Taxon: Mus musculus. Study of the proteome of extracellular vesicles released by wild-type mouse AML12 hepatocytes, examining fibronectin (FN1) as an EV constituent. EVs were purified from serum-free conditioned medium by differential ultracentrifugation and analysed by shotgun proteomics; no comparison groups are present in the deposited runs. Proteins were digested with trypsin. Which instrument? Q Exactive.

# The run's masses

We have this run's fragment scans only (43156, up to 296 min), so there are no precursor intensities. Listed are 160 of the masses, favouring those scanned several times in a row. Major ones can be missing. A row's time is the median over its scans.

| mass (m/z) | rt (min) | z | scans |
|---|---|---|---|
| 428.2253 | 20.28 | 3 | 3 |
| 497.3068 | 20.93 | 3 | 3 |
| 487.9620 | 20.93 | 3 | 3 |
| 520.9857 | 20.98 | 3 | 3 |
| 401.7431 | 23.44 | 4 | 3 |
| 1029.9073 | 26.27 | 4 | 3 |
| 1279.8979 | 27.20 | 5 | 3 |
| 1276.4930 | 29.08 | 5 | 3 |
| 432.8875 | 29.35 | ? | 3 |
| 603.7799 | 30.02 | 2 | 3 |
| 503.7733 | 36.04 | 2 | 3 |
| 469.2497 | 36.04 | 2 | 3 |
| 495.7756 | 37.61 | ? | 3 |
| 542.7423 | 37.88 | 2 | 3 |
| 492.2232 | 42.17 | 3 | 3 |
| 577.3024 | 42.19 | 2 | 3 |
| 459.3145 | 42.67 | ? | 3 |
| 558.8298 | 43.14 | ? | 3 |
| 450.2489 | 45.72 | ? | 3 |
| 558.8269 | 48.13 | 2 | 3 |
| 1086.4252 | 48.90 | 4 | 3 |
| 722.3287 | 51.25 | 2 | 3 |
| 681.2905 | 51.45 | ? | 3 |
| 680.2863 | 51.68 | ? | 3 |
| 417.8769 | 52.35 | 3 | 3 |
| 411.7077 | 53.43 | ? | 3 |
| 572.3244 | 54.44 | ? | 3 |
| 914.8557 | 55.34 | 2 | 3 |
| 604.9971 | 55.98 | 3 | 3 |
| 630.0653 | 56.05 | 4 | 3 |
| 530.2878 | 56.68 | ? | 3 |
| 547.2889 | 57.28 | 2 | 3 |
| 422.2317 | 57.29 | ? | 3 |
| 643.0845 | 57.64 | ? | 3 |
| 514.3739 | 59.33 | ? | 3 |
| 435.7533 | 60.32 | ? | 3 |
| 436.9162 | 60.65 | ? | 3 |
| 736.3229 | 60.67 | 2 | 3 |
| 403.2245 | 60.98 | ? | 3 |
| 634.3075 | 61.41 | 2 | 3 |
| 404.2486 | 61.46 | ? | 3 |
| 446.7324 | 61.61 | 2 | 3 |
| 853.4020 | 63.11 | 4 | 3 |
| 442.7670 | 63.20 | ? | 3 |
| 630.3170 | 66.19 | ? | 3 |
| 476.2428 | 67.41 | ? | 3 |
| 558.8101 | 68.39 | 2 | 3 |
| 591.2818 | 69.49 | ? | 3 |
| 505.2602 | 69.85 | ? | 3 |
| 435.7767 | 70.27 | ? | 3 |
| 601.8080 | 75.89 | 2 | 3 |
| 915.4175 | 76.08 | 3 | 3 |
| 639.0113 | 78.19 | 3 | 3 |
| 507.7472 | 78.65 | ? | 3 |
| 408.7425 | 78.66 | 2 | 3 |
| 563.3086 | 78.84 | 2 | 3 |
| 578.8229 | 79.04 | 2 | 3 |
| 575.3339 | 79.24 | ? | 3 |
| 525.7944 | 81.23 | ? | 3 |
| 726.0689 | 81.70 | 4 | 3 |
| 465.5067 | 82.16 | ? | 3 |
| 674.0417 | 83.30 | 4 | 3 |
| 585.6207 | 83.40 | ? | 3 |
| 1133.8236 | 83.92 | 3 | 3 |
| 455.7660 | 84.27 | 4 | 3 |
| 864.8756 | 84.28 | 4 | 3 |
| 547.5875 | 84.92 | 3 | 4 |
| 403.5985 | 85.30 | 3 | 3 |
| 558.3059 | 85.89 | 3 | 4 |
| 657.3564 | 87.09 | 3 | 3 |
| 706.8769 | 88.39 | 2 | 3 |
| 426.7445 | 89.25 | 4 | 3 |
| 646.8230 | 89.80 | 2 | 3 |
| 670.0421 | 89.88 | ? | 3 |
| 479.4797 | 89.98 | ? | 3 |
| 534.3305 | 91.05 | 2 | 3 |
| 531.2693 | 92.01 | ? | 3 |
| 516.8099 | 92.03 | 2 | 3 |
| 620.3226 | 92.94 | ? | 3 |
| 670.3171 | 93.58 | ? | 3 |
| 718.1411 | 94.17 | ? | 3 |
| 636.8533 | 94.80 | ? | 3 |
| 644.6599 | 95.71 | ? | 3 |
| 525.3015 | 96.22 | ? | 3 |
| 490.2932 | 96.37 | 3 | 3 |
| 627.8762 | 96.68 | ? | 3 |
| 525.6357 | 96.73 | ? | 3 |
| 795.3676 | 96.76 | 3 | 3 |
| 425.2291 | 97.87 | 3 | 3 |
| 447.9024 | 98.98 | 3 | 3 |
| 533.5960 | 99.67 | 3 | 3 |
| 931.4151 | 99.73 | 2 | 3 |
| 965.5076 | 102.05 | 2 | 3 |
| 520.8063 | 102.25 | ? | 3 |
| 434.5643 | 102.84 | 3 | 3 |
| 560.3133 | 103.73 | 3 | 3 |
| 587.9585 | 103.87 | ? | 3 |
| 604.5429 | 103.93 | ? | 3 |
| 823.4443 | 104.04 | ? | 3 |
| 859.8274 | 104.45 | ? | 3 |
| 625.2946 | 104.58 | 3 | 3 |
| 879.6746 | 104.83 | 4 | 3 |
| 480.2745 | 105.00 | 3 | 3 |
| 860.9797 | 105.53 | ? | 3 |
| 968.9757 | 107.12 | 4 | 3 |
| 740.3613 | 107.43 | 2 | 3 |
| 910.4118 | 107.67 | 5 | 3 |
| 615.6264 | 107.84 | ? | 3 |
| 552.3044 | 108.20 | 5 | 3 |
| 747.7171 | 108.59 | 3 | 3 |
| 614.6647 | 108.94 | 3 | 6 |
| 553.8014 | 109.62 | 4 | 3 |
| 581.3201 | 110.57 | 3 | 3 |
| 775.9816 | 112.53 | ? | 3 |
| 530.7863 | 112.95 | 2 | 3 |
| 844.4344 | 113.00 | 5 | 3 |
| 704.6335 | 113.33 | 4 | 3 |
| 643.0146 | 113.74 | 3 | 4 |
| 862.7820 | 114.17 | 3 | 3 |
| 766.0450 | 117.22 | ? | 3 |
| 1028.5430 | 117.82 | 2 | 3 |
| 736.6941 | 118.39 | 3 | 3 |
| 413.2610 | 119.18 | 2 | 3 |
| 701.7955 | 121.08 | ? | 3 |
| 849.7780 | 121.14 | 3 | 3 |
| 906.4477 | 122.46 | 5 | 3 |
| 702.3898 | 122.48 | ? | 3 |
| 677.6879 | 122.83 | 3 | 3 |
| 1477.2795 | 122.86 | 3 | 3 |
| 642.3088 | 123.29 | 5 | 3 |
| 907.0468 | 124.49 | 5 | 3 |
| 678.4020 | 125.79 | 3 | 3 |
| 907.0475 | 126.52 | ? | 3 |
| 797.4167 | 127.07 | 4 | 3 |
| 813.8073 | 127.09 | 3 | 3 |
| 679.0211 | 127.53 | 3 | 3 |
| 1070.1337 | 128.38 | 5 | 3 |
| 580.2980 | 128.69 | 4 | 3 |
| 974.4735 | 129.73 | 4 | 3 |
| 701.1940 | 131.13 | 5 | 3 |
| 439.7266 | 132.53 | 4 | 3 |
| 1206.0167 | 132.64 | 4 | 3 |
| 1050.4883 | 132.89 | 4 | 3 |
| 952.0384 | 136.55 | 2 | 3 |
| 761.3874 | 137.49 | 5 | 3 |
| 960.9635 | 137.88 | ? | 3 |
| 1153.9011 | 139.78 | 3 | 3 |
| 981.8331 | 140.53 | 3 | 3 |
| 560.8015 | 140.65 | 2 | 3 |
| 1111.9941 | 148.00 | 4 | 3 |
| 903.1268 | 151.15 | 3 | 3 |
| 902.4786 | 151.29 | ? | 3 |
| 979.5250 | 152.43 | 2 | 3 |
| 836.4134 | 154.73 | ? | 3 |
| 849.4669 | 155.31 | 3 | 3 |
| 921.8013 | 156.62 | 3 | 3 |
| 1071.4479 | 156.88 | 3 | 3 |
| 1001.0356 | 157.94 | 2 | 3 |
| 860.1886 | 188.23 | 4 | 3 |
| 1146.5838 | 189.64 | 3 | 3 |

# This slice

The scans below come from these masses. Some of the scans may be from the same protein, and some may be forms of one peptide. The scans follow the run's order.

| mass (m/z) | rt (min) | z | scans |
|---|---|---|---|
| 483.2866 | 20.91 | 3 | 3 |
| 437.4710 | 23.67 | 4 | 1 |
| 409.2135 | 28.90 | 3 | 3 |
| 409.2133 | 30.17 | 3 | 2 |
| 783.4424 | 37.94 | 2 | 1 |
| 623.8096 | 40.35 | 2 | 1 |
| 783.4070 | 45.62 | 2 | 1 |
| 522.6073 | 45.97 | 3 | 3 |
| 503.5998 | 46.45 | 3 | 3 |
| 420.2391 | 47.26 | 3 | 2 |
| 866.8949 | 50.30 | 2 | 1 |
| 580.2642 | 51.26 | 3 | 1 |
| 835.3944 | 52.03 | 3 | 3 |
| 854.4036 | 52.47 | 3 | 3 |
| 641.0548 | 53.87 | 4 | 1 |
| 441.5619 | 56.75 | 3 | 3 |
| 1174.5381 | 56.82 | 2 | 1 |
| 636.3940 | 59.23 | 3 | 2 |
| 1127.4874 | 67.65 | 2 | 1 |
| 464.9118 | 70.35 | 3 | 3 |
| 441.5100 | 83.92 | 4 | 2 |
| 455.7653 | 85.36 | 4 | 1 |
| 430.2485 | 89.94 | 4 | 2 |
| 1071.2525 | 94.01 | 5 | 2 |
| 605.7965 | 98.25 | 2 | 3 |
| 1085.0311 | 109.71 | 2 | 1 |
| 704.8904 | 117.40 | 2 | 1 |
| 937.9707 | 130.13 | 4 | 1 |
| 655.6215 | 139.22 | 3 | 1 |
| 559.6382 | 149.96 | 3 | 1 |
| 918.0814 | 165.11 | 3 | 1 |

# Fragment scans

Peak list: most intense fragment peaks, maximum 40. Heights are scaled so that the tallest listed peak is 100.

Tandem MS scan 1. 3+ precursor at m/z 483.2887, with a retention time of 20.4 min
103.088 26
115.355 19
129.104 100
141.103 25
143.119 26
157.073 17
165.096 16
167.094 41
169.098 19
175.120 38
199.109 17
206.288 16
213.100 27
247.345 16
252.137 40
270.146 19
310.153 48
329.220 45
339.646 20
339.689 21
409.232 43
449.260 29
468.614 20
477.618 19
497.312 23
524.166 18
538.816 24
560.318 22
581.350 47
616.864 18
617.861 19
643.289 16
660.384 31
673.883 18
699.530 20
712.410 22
Rank 1: KSAPATGGVKK[+14.0157]PHR (very weak) or KSAPATGGVK[+14.0157]KPHR (very weak)
From: Histone H3.2 (H3c2, P84228) (or a close relative), if the peptide is right
Peak identities, taking the likeliest candidate:
mz,ion
175.120,y1
199.109,b2-NH3
270.146,b3-NH3
409.232,y3
449.260,b10++
477.618,prec-NH3+++
581.350,y11++
616.864,y12++
660.384,y13++

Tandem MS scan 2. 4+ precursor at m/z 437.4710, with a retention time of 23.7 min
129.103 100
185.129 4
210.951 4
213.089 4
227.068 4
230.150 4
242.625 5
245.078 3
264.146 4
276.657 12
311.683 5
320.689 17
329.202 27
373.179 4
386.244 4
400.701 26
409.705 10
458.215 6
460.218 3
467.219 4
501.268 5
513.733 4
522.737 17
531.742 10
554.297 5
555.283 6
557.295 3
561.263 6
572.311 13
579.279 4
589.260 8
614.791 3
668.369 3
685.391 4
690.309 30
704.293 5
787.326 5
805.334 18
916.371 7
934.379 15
Rank 1: RVAASLSQQENEEER isolated at M+1 (very weak)
Peak identities:
mz,ion
668.369,b7-NH3
685.391,b7
787.326,y6-H2O
805.334,y6
916.371,y7-NH3

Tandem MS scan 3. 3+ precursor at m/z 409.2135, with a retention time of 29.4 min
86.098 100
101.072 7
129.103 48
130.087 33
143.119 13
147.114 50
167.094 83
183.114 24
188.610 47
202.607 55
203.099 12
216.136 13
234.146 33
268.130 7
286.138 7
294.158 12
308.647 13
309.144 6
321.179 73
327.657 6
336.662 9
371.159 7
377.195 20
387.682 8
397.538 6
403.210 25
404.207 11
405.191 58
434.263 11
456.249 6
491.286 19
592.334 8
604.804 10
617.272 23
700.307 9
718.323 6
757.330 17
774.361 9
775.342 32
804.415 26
Rank 1: QVH[+57.0215]PDTGISSK (weak) or [+57.0215]-QVHPDTGISSK (very weak)
From: Histone H2B type 1-C/E/G (H2bc4, Q6ZWY9) (or a close relative), if the peptide is right
Peak identities, taking the likeliest candidate:
mz,ion
86.098,imm L/I
101.072,a1
129.103,y1-H2O
130.087,y1-NH3
147.114,y1
202.607,b3-H2O++
203.099,b3-NH3++
216.136,y2-H2O
234.146,y2
294.158,int VH[+57.0215]
308.647,b5-H2O++
321.179,y3
371.159,int PDTG
387.682,b7-H2O++
403.210,prec-H2O+++
404.207,b3-H2O
405.191,b3-NH3
434.263,y4
491.286,y5
592.334,y6
617.272,b5-NH3
718.323,b6-NH3
774.361,b7-H2O
775.342,b7-NH3
804.415,y8

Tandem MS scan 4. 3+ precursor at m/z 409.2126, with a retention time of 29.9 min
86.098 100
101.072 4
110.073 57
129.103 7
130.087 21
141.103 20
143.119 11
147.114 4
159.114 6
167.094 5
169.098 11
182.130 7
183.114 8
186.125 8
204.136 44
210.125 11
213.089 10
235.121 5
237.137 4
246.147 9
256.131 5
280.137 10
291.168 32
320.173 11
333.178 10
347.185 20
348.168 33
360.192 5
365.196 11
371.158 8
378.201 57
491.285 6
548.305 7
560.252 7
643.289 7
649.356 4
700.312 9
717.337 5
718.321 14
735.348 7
Rank 1: unassigned

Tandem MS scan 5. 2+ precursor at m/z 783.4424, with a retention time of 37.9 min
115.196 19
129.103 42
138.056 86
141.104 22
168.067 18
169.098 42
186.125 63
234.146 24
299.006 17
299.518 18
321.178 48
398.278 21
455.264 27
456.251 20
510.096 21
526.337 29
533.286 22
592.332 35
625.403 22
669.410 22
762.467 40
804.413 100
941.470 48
Rank 1: [+57.0215]-VLKQVHPDTGISSK (weak) or VLK[+57.0215]QVHPDTGISSK (very weak)
From: Histone H2B type 1-C/E/G (H2bc4, Q6ZWY9) (or a close relative), if the peptide is right
Peak identities, taking the likeliest candidate:
mz,ion
129.103,a1
234.146,y2
321.178,y3
398.278,b3
526.337,b4
592.332,y6
625.403,b5
762.467,b6
804.413,y8
941.470,y9

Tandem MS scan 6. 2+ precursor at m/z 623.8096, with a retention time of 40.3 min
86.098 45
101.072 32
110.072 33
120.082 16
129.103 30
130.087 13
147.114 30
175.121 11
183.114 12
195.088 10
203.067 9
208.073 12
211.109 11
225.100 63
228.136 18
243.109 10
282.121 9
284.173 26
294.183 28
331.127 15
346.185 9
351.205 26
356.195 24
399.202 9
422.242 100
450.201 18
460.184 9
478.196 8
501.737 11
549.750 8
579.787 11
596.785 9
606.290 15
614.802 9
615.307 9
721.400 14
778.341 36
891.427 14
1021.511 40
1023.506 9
Rank 1: LNQISYEDHK (very strong)
From: Complement factor B (Cfb, P04186)
Peak identities:
mz,ion
86.098,imm L/I
101.072,imm Q
110.072,imm H
129.103,y1-H2O
130.087,y1-NH3
147.114,y1
211.109,b2-NH3
228.136,b2
284.173,y2
356.195,b3
399.202,y3
501.737,y8-NH3++
614.802,prec-H2O++
615.307,prec-H2O++ isotope
778.341,y6
891.427,y7

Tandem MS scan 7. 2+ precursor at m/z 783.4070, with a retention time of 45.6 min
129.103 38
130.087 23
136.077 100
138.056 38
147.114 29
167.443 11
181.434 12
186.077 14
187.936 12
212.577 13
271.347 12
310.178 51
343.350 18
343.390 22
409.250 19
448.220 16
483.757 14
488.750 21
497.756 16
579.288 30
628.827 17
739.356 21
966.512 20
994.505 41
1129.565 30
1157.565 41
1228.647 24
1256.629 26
Rank 1: [+57.0215]-SRKESYSVYVYK (very weak) or SRK[+57.0215]ESYSVYVYK (very weak)
From: Histone H2B type 1-C/E/G (H2bc4, Q6ZWY9) (or a close relative), if the peptide is right
Peak identities, taking the likeliest candidate:
mz,ion
129.103,y1-H2O
130.087,y1-NH3
136.077,imm Y
147.114,y1
310.178,y2
409.250,y3
448.220,b7++
488.750,b8-H2O++
497.756,b8++
579.288,b9++
628.827,b10++
966.512,a8
994.505,b8
1157.565,b9
1228.647,a10
1256.629,b10

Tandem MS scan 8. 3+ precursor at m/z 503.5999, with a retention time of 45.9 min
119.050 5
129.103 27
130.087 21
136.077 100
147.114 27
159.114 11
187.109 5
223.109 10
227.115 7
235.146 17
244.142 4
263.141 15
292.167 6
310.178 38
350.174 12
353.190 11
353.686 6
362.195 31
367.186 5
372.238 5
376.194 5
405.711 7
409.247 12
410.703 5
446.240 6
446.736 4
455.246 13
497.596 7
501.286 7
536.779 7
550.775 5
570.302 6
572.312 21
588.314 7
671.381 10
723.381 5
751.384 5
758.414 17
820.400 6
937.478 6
Rank 1: SRKESYSVYVYK (very strong)
From: Histone H2B type 1-C/E/G (H2bc4, Q6ZWY9) (or a close relative)
Peak identities:
mz,ion
129.103,y1-H2O
130.087,y1-NH3
136.077,imm Y
147.114,y1
159.114,int SV-CO
187.109,int SV
227.115,b2-NH3
235.146,int VY-CO
244.142,b2
263.141,int VY
292.167,y2-H2O
310.178,y2
350.174,int YSV
367.186,b6-H2O++
372.238,b3
376.194,b6++
409.247,y3
410.703,b7-H2O++
497.596,prec-H2O+++
501.286,b4
550.775,b9++
570.302,b5-H2O
572.312,y4
588.314,b5
671.381,y5
723.381,a6
751.384,b6
758.414,y6
820.400,b7-H2O
937.478,b8

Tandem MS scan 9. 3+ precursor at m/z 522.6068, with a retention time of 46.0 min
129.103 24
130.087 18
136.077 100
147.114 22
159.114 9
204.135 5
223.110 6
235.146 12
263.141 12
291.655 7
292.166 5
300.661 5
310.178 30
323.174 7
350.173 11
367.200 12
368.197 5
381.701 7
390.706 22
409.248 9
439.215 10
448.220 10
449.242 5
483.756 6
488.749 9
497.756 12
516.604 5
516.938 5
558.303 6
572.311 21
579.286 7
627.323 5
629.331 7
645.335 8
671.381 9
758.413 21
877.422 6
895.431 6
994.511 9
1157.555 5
Against scan 8, this peptide measures about 57.02 Da heavier. Shared peaks include that scan's y1, y2, y3, y4, y5 and y6. Shifted by that mass, divided by the ion's charge: scan 8's b4 to 558.303, b5 to 645.335, b8 to 994.511, b9++ to 579.286.
Rank 1: [+57.0215]-SRKESYSVYVYK (weak) or SRK[+57.0215]ESYSVYVYK (very weak)
From: Histone H2B type 1-C/E/G (H2bc4, Q6ZWY9) (or a close relative), if the peptide is right
Peak identities, taking the likeliest candidate:
mz,ion
129.103,y1-H2O
130.087,y1-NH3
136.077,imm Y
147.114,y1
235.146,int VY-CO
263.141,int VY
292.166,y2-H2O
310.178,y2
323.174,b5++
350.173,int YSV
409.248,y3
439.215,b7-H2O++
448.220,b7++
449.242,int SVYV
488.749,b8-H2O++
497.756,b8++
516.604,prec-H2O+++
516.938,prec-H2O+++ isotope
558.303,b4
572.311,y4
579.286,b9++
627.323,b5-H2O
645.335,b5
671.381,y5
758.413,y6
877.422,b7-H2O
895.431,b7
994.511,b8

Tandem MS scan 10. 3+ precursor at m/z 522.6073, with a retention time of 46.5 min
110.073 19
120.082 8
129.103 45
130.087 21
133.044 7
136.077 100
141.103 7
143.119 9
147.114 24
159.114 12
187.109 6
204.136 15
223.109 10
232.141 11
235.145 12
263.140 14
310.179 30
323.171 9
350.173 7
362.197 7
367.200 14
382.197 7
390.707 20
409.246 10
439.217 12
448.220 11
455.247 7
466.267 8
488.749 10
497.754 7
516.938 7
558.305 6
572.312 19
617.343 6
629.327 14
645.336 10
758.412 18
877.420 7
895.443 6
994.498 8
Relative to scan 8, the neutral mass is about 57.02 Da heavier. Shared peaks include that scan's y1, y2, y3, y4 and y6. Moved by the same mass: that scan's b4 to 558.305, b5 to 645.336, b8 to 994.498.
Rank 1: [+57.0215]-SRKESYSVYVYK (weak) or SRK[+57.0215]ESYSVYVYK (very weak) or SRKE[+57.0215]SYSVYVYK (very weak)
From: Histone H2B type 1-C/E/G (H2bc4, Q6ZWY9) (or a close relative), if the peptide is right
Peak identities, taking the likeliest candidate:
mz,ion
129.103,y1-H2O
130.087,y1-NH3
136.077,imm Y
147.114,y1
159.114,int SV-CO
187.109,int SV
235.145,int VY-CO
263.140,int VY
310.179,y2
323.171,b5++
350.173,int YSV
409.246,y3
439.217,b7-H2O++
448.220,b7++
488.749,b8-H2O++
497.754,b8++
558.305,b4
572.312,y4
617.343,a5
645.336,b5
758.412,y6
877.420,b7-H2O
994.498,b8

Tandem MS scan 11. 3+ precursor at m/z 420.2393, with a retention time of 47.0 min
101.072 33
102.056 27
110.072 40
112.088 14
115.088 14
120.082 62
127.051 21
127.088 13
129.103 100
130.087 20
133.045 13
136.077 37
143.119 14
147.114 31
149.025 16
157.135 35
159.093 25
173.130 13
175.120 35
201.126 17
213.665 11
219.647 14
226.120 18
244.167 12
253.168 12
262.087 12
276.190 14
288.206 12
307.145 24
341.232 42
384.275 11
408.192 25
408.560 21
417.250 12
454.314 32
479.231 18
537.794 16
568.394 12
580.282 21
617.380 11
Rank 1: ALRLPQTATC[+57.0215]K (very strong)
From: Complement factor B (Cfb, P04186)
Peak identities:
mz,ion
101.072,imm Q
112.088,imm R-NH3
129.103,y1-H2O
130.087,y1-NH3
133.045,imm C(cam)
147.114,y1
157.135,a2
276.190,b5++
307.145,y2
341.232,b3
408.192,y3
454.314,b4
479.231,y4
537.794,y9++
580.282,y5

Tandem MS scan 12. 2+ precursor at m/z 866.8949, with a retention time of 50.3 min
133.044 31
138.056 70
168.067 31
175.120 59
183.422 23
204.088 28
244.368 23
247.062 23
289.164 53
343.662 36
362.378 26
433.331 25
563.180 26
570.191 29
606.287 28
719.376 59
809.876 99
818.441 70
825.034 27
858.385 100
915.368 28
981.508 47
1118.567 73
Rank 1: NPC[+57.0215]QDHYVLTSENR (very strong)
From: EGF-containing fibulin-like extracellular matrix protein 1 (Efemp1, Q8BPB5)
Peak identities:
mz,ion
133.044,imm C(cam)
175.120,y1
289.164,y2
606.287,y5
719.376,y6
809.876,y13++
818.441,y7
858.385,prec-NH3++
981.508,y8
1118.567,y9

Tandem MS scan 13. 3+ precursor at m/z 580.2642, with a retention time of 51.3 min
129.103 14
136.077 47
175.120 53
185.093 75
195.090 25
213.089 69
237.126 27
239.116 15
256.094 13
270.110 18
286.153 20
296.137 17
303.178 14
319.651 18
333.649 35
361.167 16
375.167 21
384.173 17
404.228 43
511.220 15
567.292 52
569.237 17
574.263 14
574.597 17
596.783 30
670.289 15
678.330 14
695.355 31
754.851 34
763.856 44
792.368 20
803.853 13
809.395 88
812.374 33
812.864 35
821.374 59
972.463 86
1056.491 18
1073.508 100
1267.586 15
Rank 1: PDGTTGHTYNQYTQR (strong)
From: Fibronectin (Fn1, P11276)
Peak identities:
mz,ion
136.077,imm Y
175.120,y1
185.093,a2
195.090,int GH
213.089,b2
239.116,int HT
270.110,b3
286.153,y2-NH3
296.137,int TGH
303.178,y2
333.649,b7++
375.167,b8-H2O++
384.173,b8++
404.228,y3
511.220,b6-H2O
567.292,y4
569.237,int YNQY
574.263,prec-H2O+++
574.597,prec-NH3+++
596.783,y9-H2O++
678.330,y5-NH3
695.355,y5
754.851,y13-H2O++
763.856,y13++
792.368,y6-NH3
809.395,y6
812.374,y14-H2O++
812.864,y14-NH3++
821.374,y14++
972.463,y7
1056.491,y8-NH3
1073.508,y8
1267.586,y10

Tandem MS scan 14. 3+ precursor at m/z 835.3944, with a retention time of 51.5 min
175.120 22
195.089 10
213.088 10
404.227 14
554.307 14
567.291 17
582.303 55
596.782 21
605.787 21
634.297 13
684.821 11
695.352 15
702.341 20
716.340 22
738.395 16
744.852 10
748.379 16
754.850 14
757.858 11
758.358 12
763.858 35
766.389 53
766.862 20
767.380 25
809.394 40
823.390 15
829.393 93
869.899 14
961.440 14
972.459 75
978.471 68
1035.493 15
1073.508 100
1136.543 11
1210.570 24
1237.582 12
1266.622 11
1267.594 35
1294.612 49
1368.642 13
Compared with scan 13, the neutral mass is about 765.39 Da heavier. Recurring here: scan 13's y3, y4, y5, y6, y7, y8, y10 and y13++. Moved by the same mass, divided by the ion's charge: scan 13's b2 to 978.471 (b10 here), b3 to 1035.493 (b11 here), b7++ to 716.340 (b15++ here), b8++ to 766.862 (b16++ here).
Rank 1: RPGAAEPSPDGTTGHTYNQYTQR (very strong)
From: Fibronectin (Fn1, P11276)
Peak identities:
mz,ion
175.120,y1
195.089,int GH
213.088,int PD
404.227,y3
554.307,a6
567.291,y4
582.303,b6
596.782,y9-H2O++
605.787,y9++
634.297,y10++
684.821,y11++
695.352,y5
716.340,b15++
738.395,a8
748.379,b8-H2O
754.850,y13-H2O++
757.858,b16-H2O++
758.358,b16-H2O++ isotope
763.858,y13++
766.389,b8
766.862,b16++
809.394,y6
829.393,prec-H2O+++
869.899,y15++
961.440,b10-NH3
972.459,y7
978.471,b10
1035.493,b11
1073.508,y8
1136.543,b12
1210.570,y9
1237.582,b13
1266.622,a14
1267.594,y10
1294.612,b14
1368.642,y11

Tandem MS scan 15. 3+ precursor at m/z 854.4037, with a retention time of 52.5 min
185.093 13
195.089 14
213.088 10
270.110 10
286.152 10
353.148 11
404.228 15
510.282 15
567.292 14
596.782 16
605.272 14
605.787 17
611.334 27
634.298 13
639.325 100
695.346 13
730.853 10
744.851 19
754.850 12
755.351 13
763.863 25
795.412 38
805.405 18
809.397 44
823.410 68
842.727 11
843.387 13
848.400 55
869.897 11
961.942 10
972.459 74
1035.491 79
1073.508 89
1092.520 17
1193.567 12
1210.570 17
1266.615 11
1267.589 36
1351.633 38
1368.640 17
Relative to scan 14, the neutral mass is about 57.03 Da heavier. Shared peaks include that scan's y8, y9, y9++, y10, y10++, y11, y13++ and y15++. Moved by the same mass: that scan's b6 to 639.325, b8 to 823.410, b10 to 1035.491, b11 to 1092.520, b12 to 1193.567.
Rank 1: [+57.0215]-RPGAAEPSPDGTTGHTYNQYTQR (weak)
From: Fibronectin (Fn1, P11276), if the peptide is right
Peak identities:
mz,ion
185.093,int PS
195.089,int GH
213.088,int PD
270.110,int PDG
286.152,y2-NH3
404.228,y3
510.282,b5
567.292,y4
596.782,y9-H2O++
605.787,y9++
611.334,a6
634.298,y10++
639.325,b6
695.346,y5
744.851,b15++
754.850,y13-H2O++
755.351,y13-NH3++
763.863,y13++
795.412,a8
805.405,b8-H2O
809.397,y6
823.410,b8
848.400,prec-H2O+++
869.897,y15++
961.942,y17++
972.459,y7
1035.491,b10
1073.508,y8
1092.520,b11
1193.567,b12
1210.570,y9
1267.589,y10
1351.633,b14
1368.640,y11

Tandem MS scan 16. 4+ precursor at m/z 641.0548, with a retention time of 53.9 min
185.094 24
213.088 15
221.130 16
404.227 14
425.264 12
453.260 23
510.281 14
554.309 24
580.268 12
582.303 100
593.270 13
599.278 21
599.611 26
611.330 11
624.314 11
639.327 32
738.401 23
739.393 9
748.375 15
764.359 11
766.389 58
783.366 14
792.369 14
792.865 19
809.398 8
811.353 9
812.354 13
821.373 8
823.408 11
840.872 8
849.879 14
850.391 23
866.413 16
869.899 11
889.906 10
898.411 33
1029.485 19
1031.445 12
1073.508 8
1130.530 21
Rank 1: none found

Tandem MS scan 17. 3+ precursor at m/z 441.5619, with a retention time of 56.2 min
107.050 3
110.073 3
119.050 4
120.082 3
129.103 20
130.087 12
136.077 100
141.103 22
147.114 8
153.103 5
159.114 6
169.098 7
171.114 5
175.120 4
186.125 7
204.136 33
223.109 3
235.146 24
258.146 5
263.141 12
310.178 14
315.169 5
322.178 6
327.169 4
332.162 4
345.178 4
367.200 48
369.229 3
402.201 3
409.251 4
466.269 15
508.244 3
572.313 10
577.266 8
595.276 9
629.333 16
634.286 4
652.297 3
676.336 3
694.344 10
Rank 1: no peptide assigned

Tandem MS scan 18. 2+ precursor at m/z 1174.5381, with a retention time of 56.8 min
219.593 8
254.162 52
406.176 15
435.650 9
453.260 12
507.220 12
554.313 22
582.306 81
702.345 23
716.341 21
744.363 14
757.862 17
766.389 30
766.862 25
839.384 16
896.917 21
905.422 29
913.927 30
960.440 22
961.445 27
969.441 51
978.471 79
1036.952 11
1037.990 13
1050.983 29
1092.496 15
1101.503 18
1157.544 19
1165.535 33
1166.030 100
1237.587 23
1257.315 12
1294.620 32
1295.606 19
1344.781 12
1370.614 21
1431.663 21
Against scan 14, this peptide measures about 156.10 Da lighter. The peaks in common include scan 14's b6, b8, b10, b13, b14, b15++ and b16++.
Rank 1: RPGAAEPSPDGTTGHTYNQYTQ (very strong)
From: Fibronectin (Fn1, P11276)
Peak identities:
mz,ion
254.162,b2
406.176,int YNQ
453.260,b5
507.220,int TYNQ
582.306,b6
716.341,b15++
757.862,b16-H2O++
766.389,b8
766.862,b16++
839.384,b17-H2O++
896.917,b18-NH3++
905.422,b18++
960.440,b19-H2O++
961.445,b10-NH3
969.441,b19++
978.471,b10
1050.983,b20++
1092.496,b21-H2O++
1101.503,b21++
1165.535,prec-H2O++
1166.030,prec-NH3++
1237.587,b13
1294.620,b14
1370.614,y12
1431.663,b15

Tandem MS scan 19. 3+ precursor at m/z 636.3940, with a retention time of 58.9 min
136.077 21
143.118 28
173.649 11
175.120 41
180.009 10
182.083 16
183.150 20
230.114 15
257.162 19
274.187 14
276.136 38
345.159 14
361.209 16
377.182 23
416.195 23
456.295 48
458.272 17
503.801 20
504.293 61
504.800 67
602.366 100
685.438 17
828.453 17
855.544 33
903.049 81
Rank 1: no peptide assigned

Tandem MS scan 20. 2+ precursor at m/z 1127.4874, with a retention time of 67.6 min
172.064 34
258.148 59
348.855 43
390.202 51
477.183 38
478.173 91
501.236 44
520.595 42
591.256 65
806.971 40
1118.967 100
Rank 1: EFLEDYDDDRDDPKYYR (weak)
From: RNA-binding protein 25 (Rbm25, B2RY56), if the peptide is right
Peak identities:
mz,ion
390.202,b3
501.236,y3
1118.967,prec-NH3++

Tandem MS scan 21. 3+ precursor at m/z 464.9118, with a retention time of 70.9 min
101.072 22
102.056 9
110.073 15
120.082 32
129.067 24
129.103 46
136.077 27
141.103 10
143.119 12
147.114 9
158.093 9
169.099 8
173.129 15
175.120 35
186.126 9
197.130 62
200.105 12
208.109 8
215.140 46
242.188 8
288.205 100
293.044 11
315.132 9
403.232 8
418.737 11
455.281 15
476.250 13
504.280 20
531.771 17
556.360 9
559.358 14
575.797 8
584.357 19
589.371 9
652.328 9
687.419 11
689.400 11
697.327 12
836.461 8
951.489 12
Rank 1: EIAQDFK[+57.0215]TDLR (strong)
From: Histone H3.2 (H3c2, P84228) (or a close relative)
Peak identities:
mz,ion
101.072,imm Q
102.056,a1
120.082,imm F
158.093,y1-NH3
175.120,y1
200.105,int AQ
215.140,a2
288.205,y2
315.132,int AQD
403.232,y3
418.737,y6++
476.250,y7++
504.280,y4
531.771,y8-NH3++
575.797,y9++
689.400,y5
836.461,y6
951.489,y7

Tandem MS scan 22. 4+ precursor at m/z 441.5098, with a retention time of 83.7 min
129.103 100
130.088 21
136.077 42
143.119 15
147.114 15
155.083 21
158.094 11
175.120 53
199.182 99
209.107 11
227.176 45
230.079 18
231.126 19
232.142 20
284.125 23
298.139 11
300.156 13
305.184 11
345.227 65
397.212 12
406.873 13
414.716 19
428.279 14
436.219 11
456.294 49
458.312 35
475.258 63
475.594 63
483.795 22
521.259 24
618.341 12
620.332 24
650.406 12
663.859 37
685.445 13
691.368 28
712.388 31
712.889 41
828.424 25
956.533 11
Rank 1: LLLPGELAKHAVSEGTK (very strong)
From: Histone H2B type 1-C/E/G (H2bc4, Q6ZWY9) (or a close relative)
Peak identities:
mz,ion
129.103,y1-H2O
130.088,y1-NH3
147.114,y1
199.182,a2
209.107,y4-NH3++
227.176,b2
284.125,int PGE
300.156,int GEL
305.184,y3
397.212,int LPGE
414.716,y8++
475.258,y14+++
475.594,y14+++ isotope
521.259,y5
620.332,y6
663.859,y13++
691.368,y7
712.388,y14++
712.889,y14++ isotope
828.424,y8
956.533,y9

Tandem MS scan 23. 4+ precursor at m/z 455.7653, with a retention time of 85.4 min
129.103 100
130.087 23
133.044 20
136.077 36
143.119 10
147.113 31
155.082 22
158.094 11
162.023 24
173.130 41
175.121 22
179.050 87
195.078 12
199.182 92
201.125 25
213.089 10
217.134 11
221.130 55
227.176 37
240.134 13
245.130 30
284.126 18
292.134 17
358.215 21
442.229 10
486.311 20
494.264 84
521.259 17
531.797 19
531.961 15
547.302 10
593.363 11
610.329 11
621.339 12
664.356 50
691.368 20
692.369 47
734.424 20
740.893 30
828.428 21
Rank 1: LLLPGELAK[+57.0215]HAVSEGTK (very weak) or LLLPGE[+57.0215]LAKHAVSEGTK (very weak)
From: Histone H2B type 1-C/E/G (H2bc4, Q6ZWY9) (or a close relative), if the peptide is right
Peak identities, taking the likeliest candidate:
mz,ion
129.103,y1-H2O
130.087,y1-NH3
147.113,y1
199.182,a2
227.176,b2
284.126,int PGE
494.264,y14+++
521.259,y5
531.961,y15+++
691.368,y7
692.369,y13++
740.893,y14++
828.428,y8

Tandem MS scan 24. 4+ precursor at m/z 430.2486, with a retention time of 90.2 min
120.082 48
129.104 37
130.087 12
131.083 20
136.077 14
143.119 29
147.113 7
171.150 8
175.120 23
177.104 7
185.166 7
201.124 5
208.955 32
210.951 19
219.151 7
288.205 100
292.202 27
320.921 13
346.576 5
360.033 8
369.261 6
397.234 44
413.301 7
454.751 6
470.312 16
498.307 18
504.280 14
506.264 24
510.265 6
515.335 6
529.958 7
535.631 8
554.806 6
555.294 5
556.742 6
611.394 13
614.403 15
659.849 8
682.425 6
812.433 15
Compared with scan 21, the neutral mass is about 325.25 Da heavier. Shared peaks include that scan's y1, y2 and y4.
Rank 1: LVREIAQDFK[+14.0157]TDLR (strong)
From: Histone H3.2 (H3c2, P84228) (or a close relative)
Peak identities:
mz,ion
120.082,imm F
175.120,y1
185.166,a2
288.205,y2
369.261,b3
397.234,y6++
454.751,y7++
470.312,a4
498.307,b4
504.280,y4
506.264,int DFK[+14.0157]T
510.265,y8-NH3++
535.631,y13+++
611.394,b5
682.425,b6

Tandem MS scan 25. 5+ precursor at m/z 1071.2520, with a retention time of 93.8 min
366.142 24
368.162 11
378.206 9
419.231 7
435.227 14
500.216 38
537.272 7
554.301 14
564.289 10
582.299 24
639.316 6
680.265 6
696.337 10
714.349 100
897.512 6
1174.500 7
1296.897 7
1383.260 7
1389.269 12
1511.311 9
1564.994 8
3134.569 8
Rank 1: unknown

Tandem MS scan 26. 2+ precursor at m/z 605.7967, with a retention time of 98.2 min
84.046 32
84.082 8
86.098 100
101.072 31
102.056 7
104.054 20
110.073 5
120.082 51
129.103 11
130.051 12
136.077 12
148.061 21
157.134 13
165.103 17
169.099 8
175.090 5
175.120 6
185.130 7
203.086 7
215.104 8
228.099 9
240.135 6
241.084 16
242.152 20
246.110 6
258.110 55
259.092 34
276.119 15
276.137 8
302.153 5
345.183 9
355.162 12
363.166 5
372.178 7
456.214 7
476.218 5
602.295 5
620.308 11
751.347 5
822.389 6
Rank 1: FQSSAVMALQE (very strong)
From: Histone H3.2 (H3c2, P84228) (or a close relative)
Peak identities:
mz,ion
84.046,imm E-H2O
86.098,imm L/I
101.072,imm Q
102.056,imm E
104.054,imm M
120.082,imm F
130.051,y1-H2O
148.061,y1
157.134,int AL-CO
175.090,int MA-CO
185.130,int AL
203.086,int MA
228.099,int SSA-H2O
242.152,int LQ
246.110,int SSA
258.110,y2-H2O
259.092,y2-NH3
276.119,y2
276.137,b2
302.153,int AVM
363.166,b3
372.178,y3-NH3
602.295,b6-H2O
620.308,b6
751.347,b7
822.389,b8

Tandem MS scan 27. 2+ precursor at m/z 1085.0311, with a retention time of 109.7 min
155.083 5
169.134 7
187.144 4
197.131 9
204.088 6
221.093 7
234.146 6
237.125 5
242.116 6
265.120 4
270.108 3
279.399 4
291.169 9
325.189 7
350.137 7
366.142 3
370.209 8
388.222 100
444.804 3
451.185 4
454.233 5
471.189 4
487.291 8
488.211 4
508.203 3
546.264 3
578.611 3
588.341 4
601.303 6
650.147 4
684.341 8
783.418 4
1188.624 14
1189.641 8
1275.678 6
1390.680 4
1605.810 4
Rank 1: ITYGETGGNSPVQEFTVPGSK isolated at M+1 (strong)
From: Fibronectin (Fn1, P11276)
Peak identities:
mz,ion
155.083,int PG
187.144,a2
197.131,b2-H2O
221.093,int YG
234.146,y2
237.125,int TY-CO
242.116,int PGS
265.120,int TY
291.169,y3
325.189,int PVQ
350.137,int YGE
370.209,y4-H2O
388.222,y4
451.185,int TYGE
454.233,int PVQE
487.291,y5
546.264,b5-H2O
588.341,y6
601.303,int PVQEF
1188.624,y11
1275.678,y12

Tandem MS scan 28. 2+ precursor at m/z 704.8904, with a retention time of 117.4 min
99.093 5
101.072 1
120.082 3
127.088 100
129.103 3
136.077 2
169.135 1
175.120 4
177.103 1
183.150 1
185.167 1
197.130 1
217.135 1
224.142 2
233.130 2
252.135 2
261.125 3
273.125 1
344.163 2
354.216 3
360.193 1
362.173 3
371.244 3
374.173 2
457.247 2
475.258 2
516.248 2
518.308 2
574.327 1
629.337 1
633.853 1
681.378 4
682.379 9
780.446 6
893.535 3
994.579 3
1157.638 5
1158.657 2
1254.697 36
Rank 1: [+57.0215]-PPYTIVYFPVR (strong)
From: Glutathione S-transferase P 1 (Gstp1, P19157)
Peak identities:
mz,ion
120.082,imm F
127.088,a1
136.077,imm Y
169.135,int PV-CO
175.120,y1
197.130,int PV
224.142,a2
233.130,int PY-CO
252.135,b2
261.125,int PY
344.163,int PYT-H2O
354.216,y3-NH3
362.173,int PYT
371.244,y3
475.258,int PYTI
516.248,b4
518.308,y4
574.327,int PYTIV
629.337,b5
681.378,y5
780.446,y6
893.535,y7
994.579,y8
1157.638,y9
1254.697,y10

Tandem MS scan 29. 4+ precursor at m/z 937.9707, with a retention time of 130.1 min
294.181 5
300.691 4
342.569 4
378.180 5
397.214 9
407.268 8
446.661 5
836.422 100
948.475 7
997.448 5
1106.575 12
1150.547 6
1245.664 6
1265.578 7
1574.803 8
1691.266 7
Rank 1: unassigned

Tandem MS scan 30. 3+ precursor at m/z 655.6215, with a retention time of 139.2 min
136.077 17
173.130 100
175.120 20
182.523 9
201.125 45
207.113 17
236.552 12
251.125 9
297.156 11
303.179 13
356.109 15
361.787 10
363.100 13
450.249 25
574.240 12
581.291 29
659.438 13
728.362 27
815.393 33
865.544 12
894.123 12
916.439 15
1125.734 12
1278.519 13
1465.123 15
Rank 1: SLEEDIC[+57.0215]SDTSFMFQR (very strong)
From: Annexin A4 (Anxa4, P97429)
Peak identities:
mz,ion
173.130,a2
175.120,y1
201.125,b2
303.179,y2
363.100,int C[+57.0215]SD
450.249,y3
574.240,b5
581.291,y4
728.362,y5
815.393,y6
916.439,y7

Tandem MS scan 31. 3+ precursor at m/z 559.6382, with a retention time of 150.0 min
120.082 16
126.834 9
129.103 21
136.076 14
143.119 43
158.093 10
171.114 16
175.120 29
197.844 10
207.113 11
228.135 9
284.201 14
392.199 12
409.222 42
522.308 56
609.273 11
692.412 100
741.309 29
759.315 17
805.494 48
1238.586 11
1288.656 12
Rank 1: GLGTDEDAIIGILAYR (very strong)
From: Annexin A4 (Anxa4, P97429)
Peak identities:
mz,ion
136.076,imm Y
143.119,a2
158.093,y1-NH3
171.114,b2
175.120,y1
228.135,b3
392.199,y3-NH3
409.222,y3
522.308,y4
692.412,y6
741.309,b8-H2O
759.315,b8
805.494,y7

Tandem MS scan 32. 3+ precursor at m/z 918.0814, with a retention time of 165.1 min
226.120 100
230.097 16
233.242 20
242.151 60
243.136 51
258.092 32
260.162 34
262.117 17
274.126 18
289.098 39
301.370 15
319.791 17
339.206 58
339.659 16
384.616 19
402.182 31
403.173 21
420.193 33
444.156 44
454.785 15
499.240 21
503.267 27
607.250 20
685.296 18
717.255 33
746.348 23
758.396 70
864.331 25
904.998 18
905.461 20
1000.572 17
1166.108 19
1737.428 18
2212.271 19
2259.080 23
Rank 1: unassigned

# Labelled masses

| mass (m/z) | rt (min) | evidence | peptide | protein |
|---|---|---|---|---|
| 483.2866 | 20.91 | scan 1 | KSAPATGGVKK[+14.0157]PHR (only a guess) | H3c2 (or a close relative), if the peptide is right |
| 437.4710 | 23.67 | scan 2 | RVAASLSQQENEEER isolated at M+1 (only a guess) | - |
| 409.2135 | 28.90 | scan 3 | QVH[+57.0215]PDTGISSK (uncertain) | H2bc4 (or a close relative), if the peptide is right |
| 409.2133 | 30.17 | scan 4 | no label | - |
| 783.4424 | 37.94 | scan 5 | [+57.0215]-VLKQVHPDTGISSK (uncertain) | H2bc4 (or a close relative), if the peptide is right |
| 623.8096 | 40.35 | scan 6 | LNQISYEDHK | Cfb |
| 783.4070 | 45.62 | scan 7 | [+57.0215]-SRKESYSVYVYK (only a guess) | H2bc4 (or a close relative), if the peptide is right |
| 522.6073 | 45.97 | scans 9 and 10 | [+57.0215]-SRKESYSVYVYK (uncertain) | H2bc4 (or a close relative), if the peptide is right |
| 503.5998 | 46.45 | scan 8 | SRKESYSVYVYK | H2bc4 (or a close relative) |
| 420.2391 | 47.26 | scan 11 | ALRLPQTATC[+57.0215]K | Cfb |
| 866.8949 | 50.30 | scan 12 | NPC[+57.0215]QDHYVLTSENR | Efemp1 |
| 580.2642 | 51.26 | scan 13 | PDGTTGHTYNQYTQR | Fn1 |
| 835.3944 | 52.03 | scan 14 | RPGAAEPSPDGTTGHTYNQYTQR | Fn1 |
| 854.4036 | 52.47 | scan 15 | [+57.0215]-RPGAAEPSPDGTTGHTYNQYTQR (uncertain) | Fn1, if the peptide is right |
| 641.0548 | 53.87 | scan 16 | no label | - |
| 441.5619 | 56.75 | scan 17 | no label | - |
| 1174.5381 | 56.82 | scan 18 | RPGAAEPSPDGTTGHTYNQYTQ | Fn1 |
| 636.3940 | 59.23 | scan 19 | no label | - |
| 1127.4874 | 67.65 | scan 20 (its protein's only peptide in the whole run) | EFLEDYDDDRDDPKYYR (uncertain) | Rbm25, if the peptide is right (rests on one peptide) |
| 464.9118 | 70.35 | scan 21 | EIAQDFK[+57.0215]TDLR | H3c2 (or a close relative) |
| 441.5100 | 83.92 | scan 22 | LLLPGELAKHAVSEGTK | H2bc4 (or a close relative) |
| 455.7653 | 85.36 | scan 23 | LLLPGELAK[+57.0215]HAVSEGTK (only a guess) | H2bc4 (or a close relative), if the peptide is right |
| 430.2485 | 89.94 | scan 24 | LVREIAQDFK[+14.0157]TDLR | H3c2 (or a close relative) |
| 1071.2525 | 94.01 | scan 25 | no label | - |
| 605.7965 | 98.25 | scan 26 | FQSSAVMALQE | H3c2 (or a close relative) |
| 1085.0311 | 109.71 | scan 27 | ITYGETGGNSPVQEFTVPGSK isolated at M+1 | Fn1 |
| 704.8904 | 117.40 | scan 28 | [+57.0215]-PPYTIVYFPVR | Gstp1 |
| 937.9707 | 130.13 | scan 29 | no label | - |
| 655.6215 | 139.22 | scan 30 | SLEEDIC[+57.0215]SDTSFMFQR | Anxa4 |
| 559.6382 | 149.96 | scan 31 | GLGTDEDAIIGILAYR | Anxa4 |
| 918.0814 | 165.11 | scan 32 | no label | - |

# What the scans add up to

- Scans 6 and 11: 2 peptides of Complement factor B (Cfb, P04186). These scans cover residues 336-345 and 603-613 of its 761 residues.
- Scans 8 and 22: 2 peptides of Histone H2B type 1-C/E/G (H2bc4, Q6ZWY9). These scans cover residues 33-44 and 101-117 of its 126 residues. Each could also come from a close relative. Scans 3, 5, 7, 9, 10 and 23 may belong here too.
- Scans 13, 14, 18 and 27: 4 peptides of Fibronectin (Fn1, P11276). These scans cover residues 1570-1590 and 2425-2447 of its 2477 residues. Scan 15 may belong here too.
- Scans 21, 24 and 26: 3 peptides of Histone H3.2 (H3c2, P84228). These scans cover residues 71-95 of its 136 residues. Each could also come from a close relative. Scan 1 may belong here too.
- Scans 30 and 31: 2 peptides of Annexin A4 (Anxa4, P97429). These scans cover residues 29-44 and 135-150 of its 319 residues.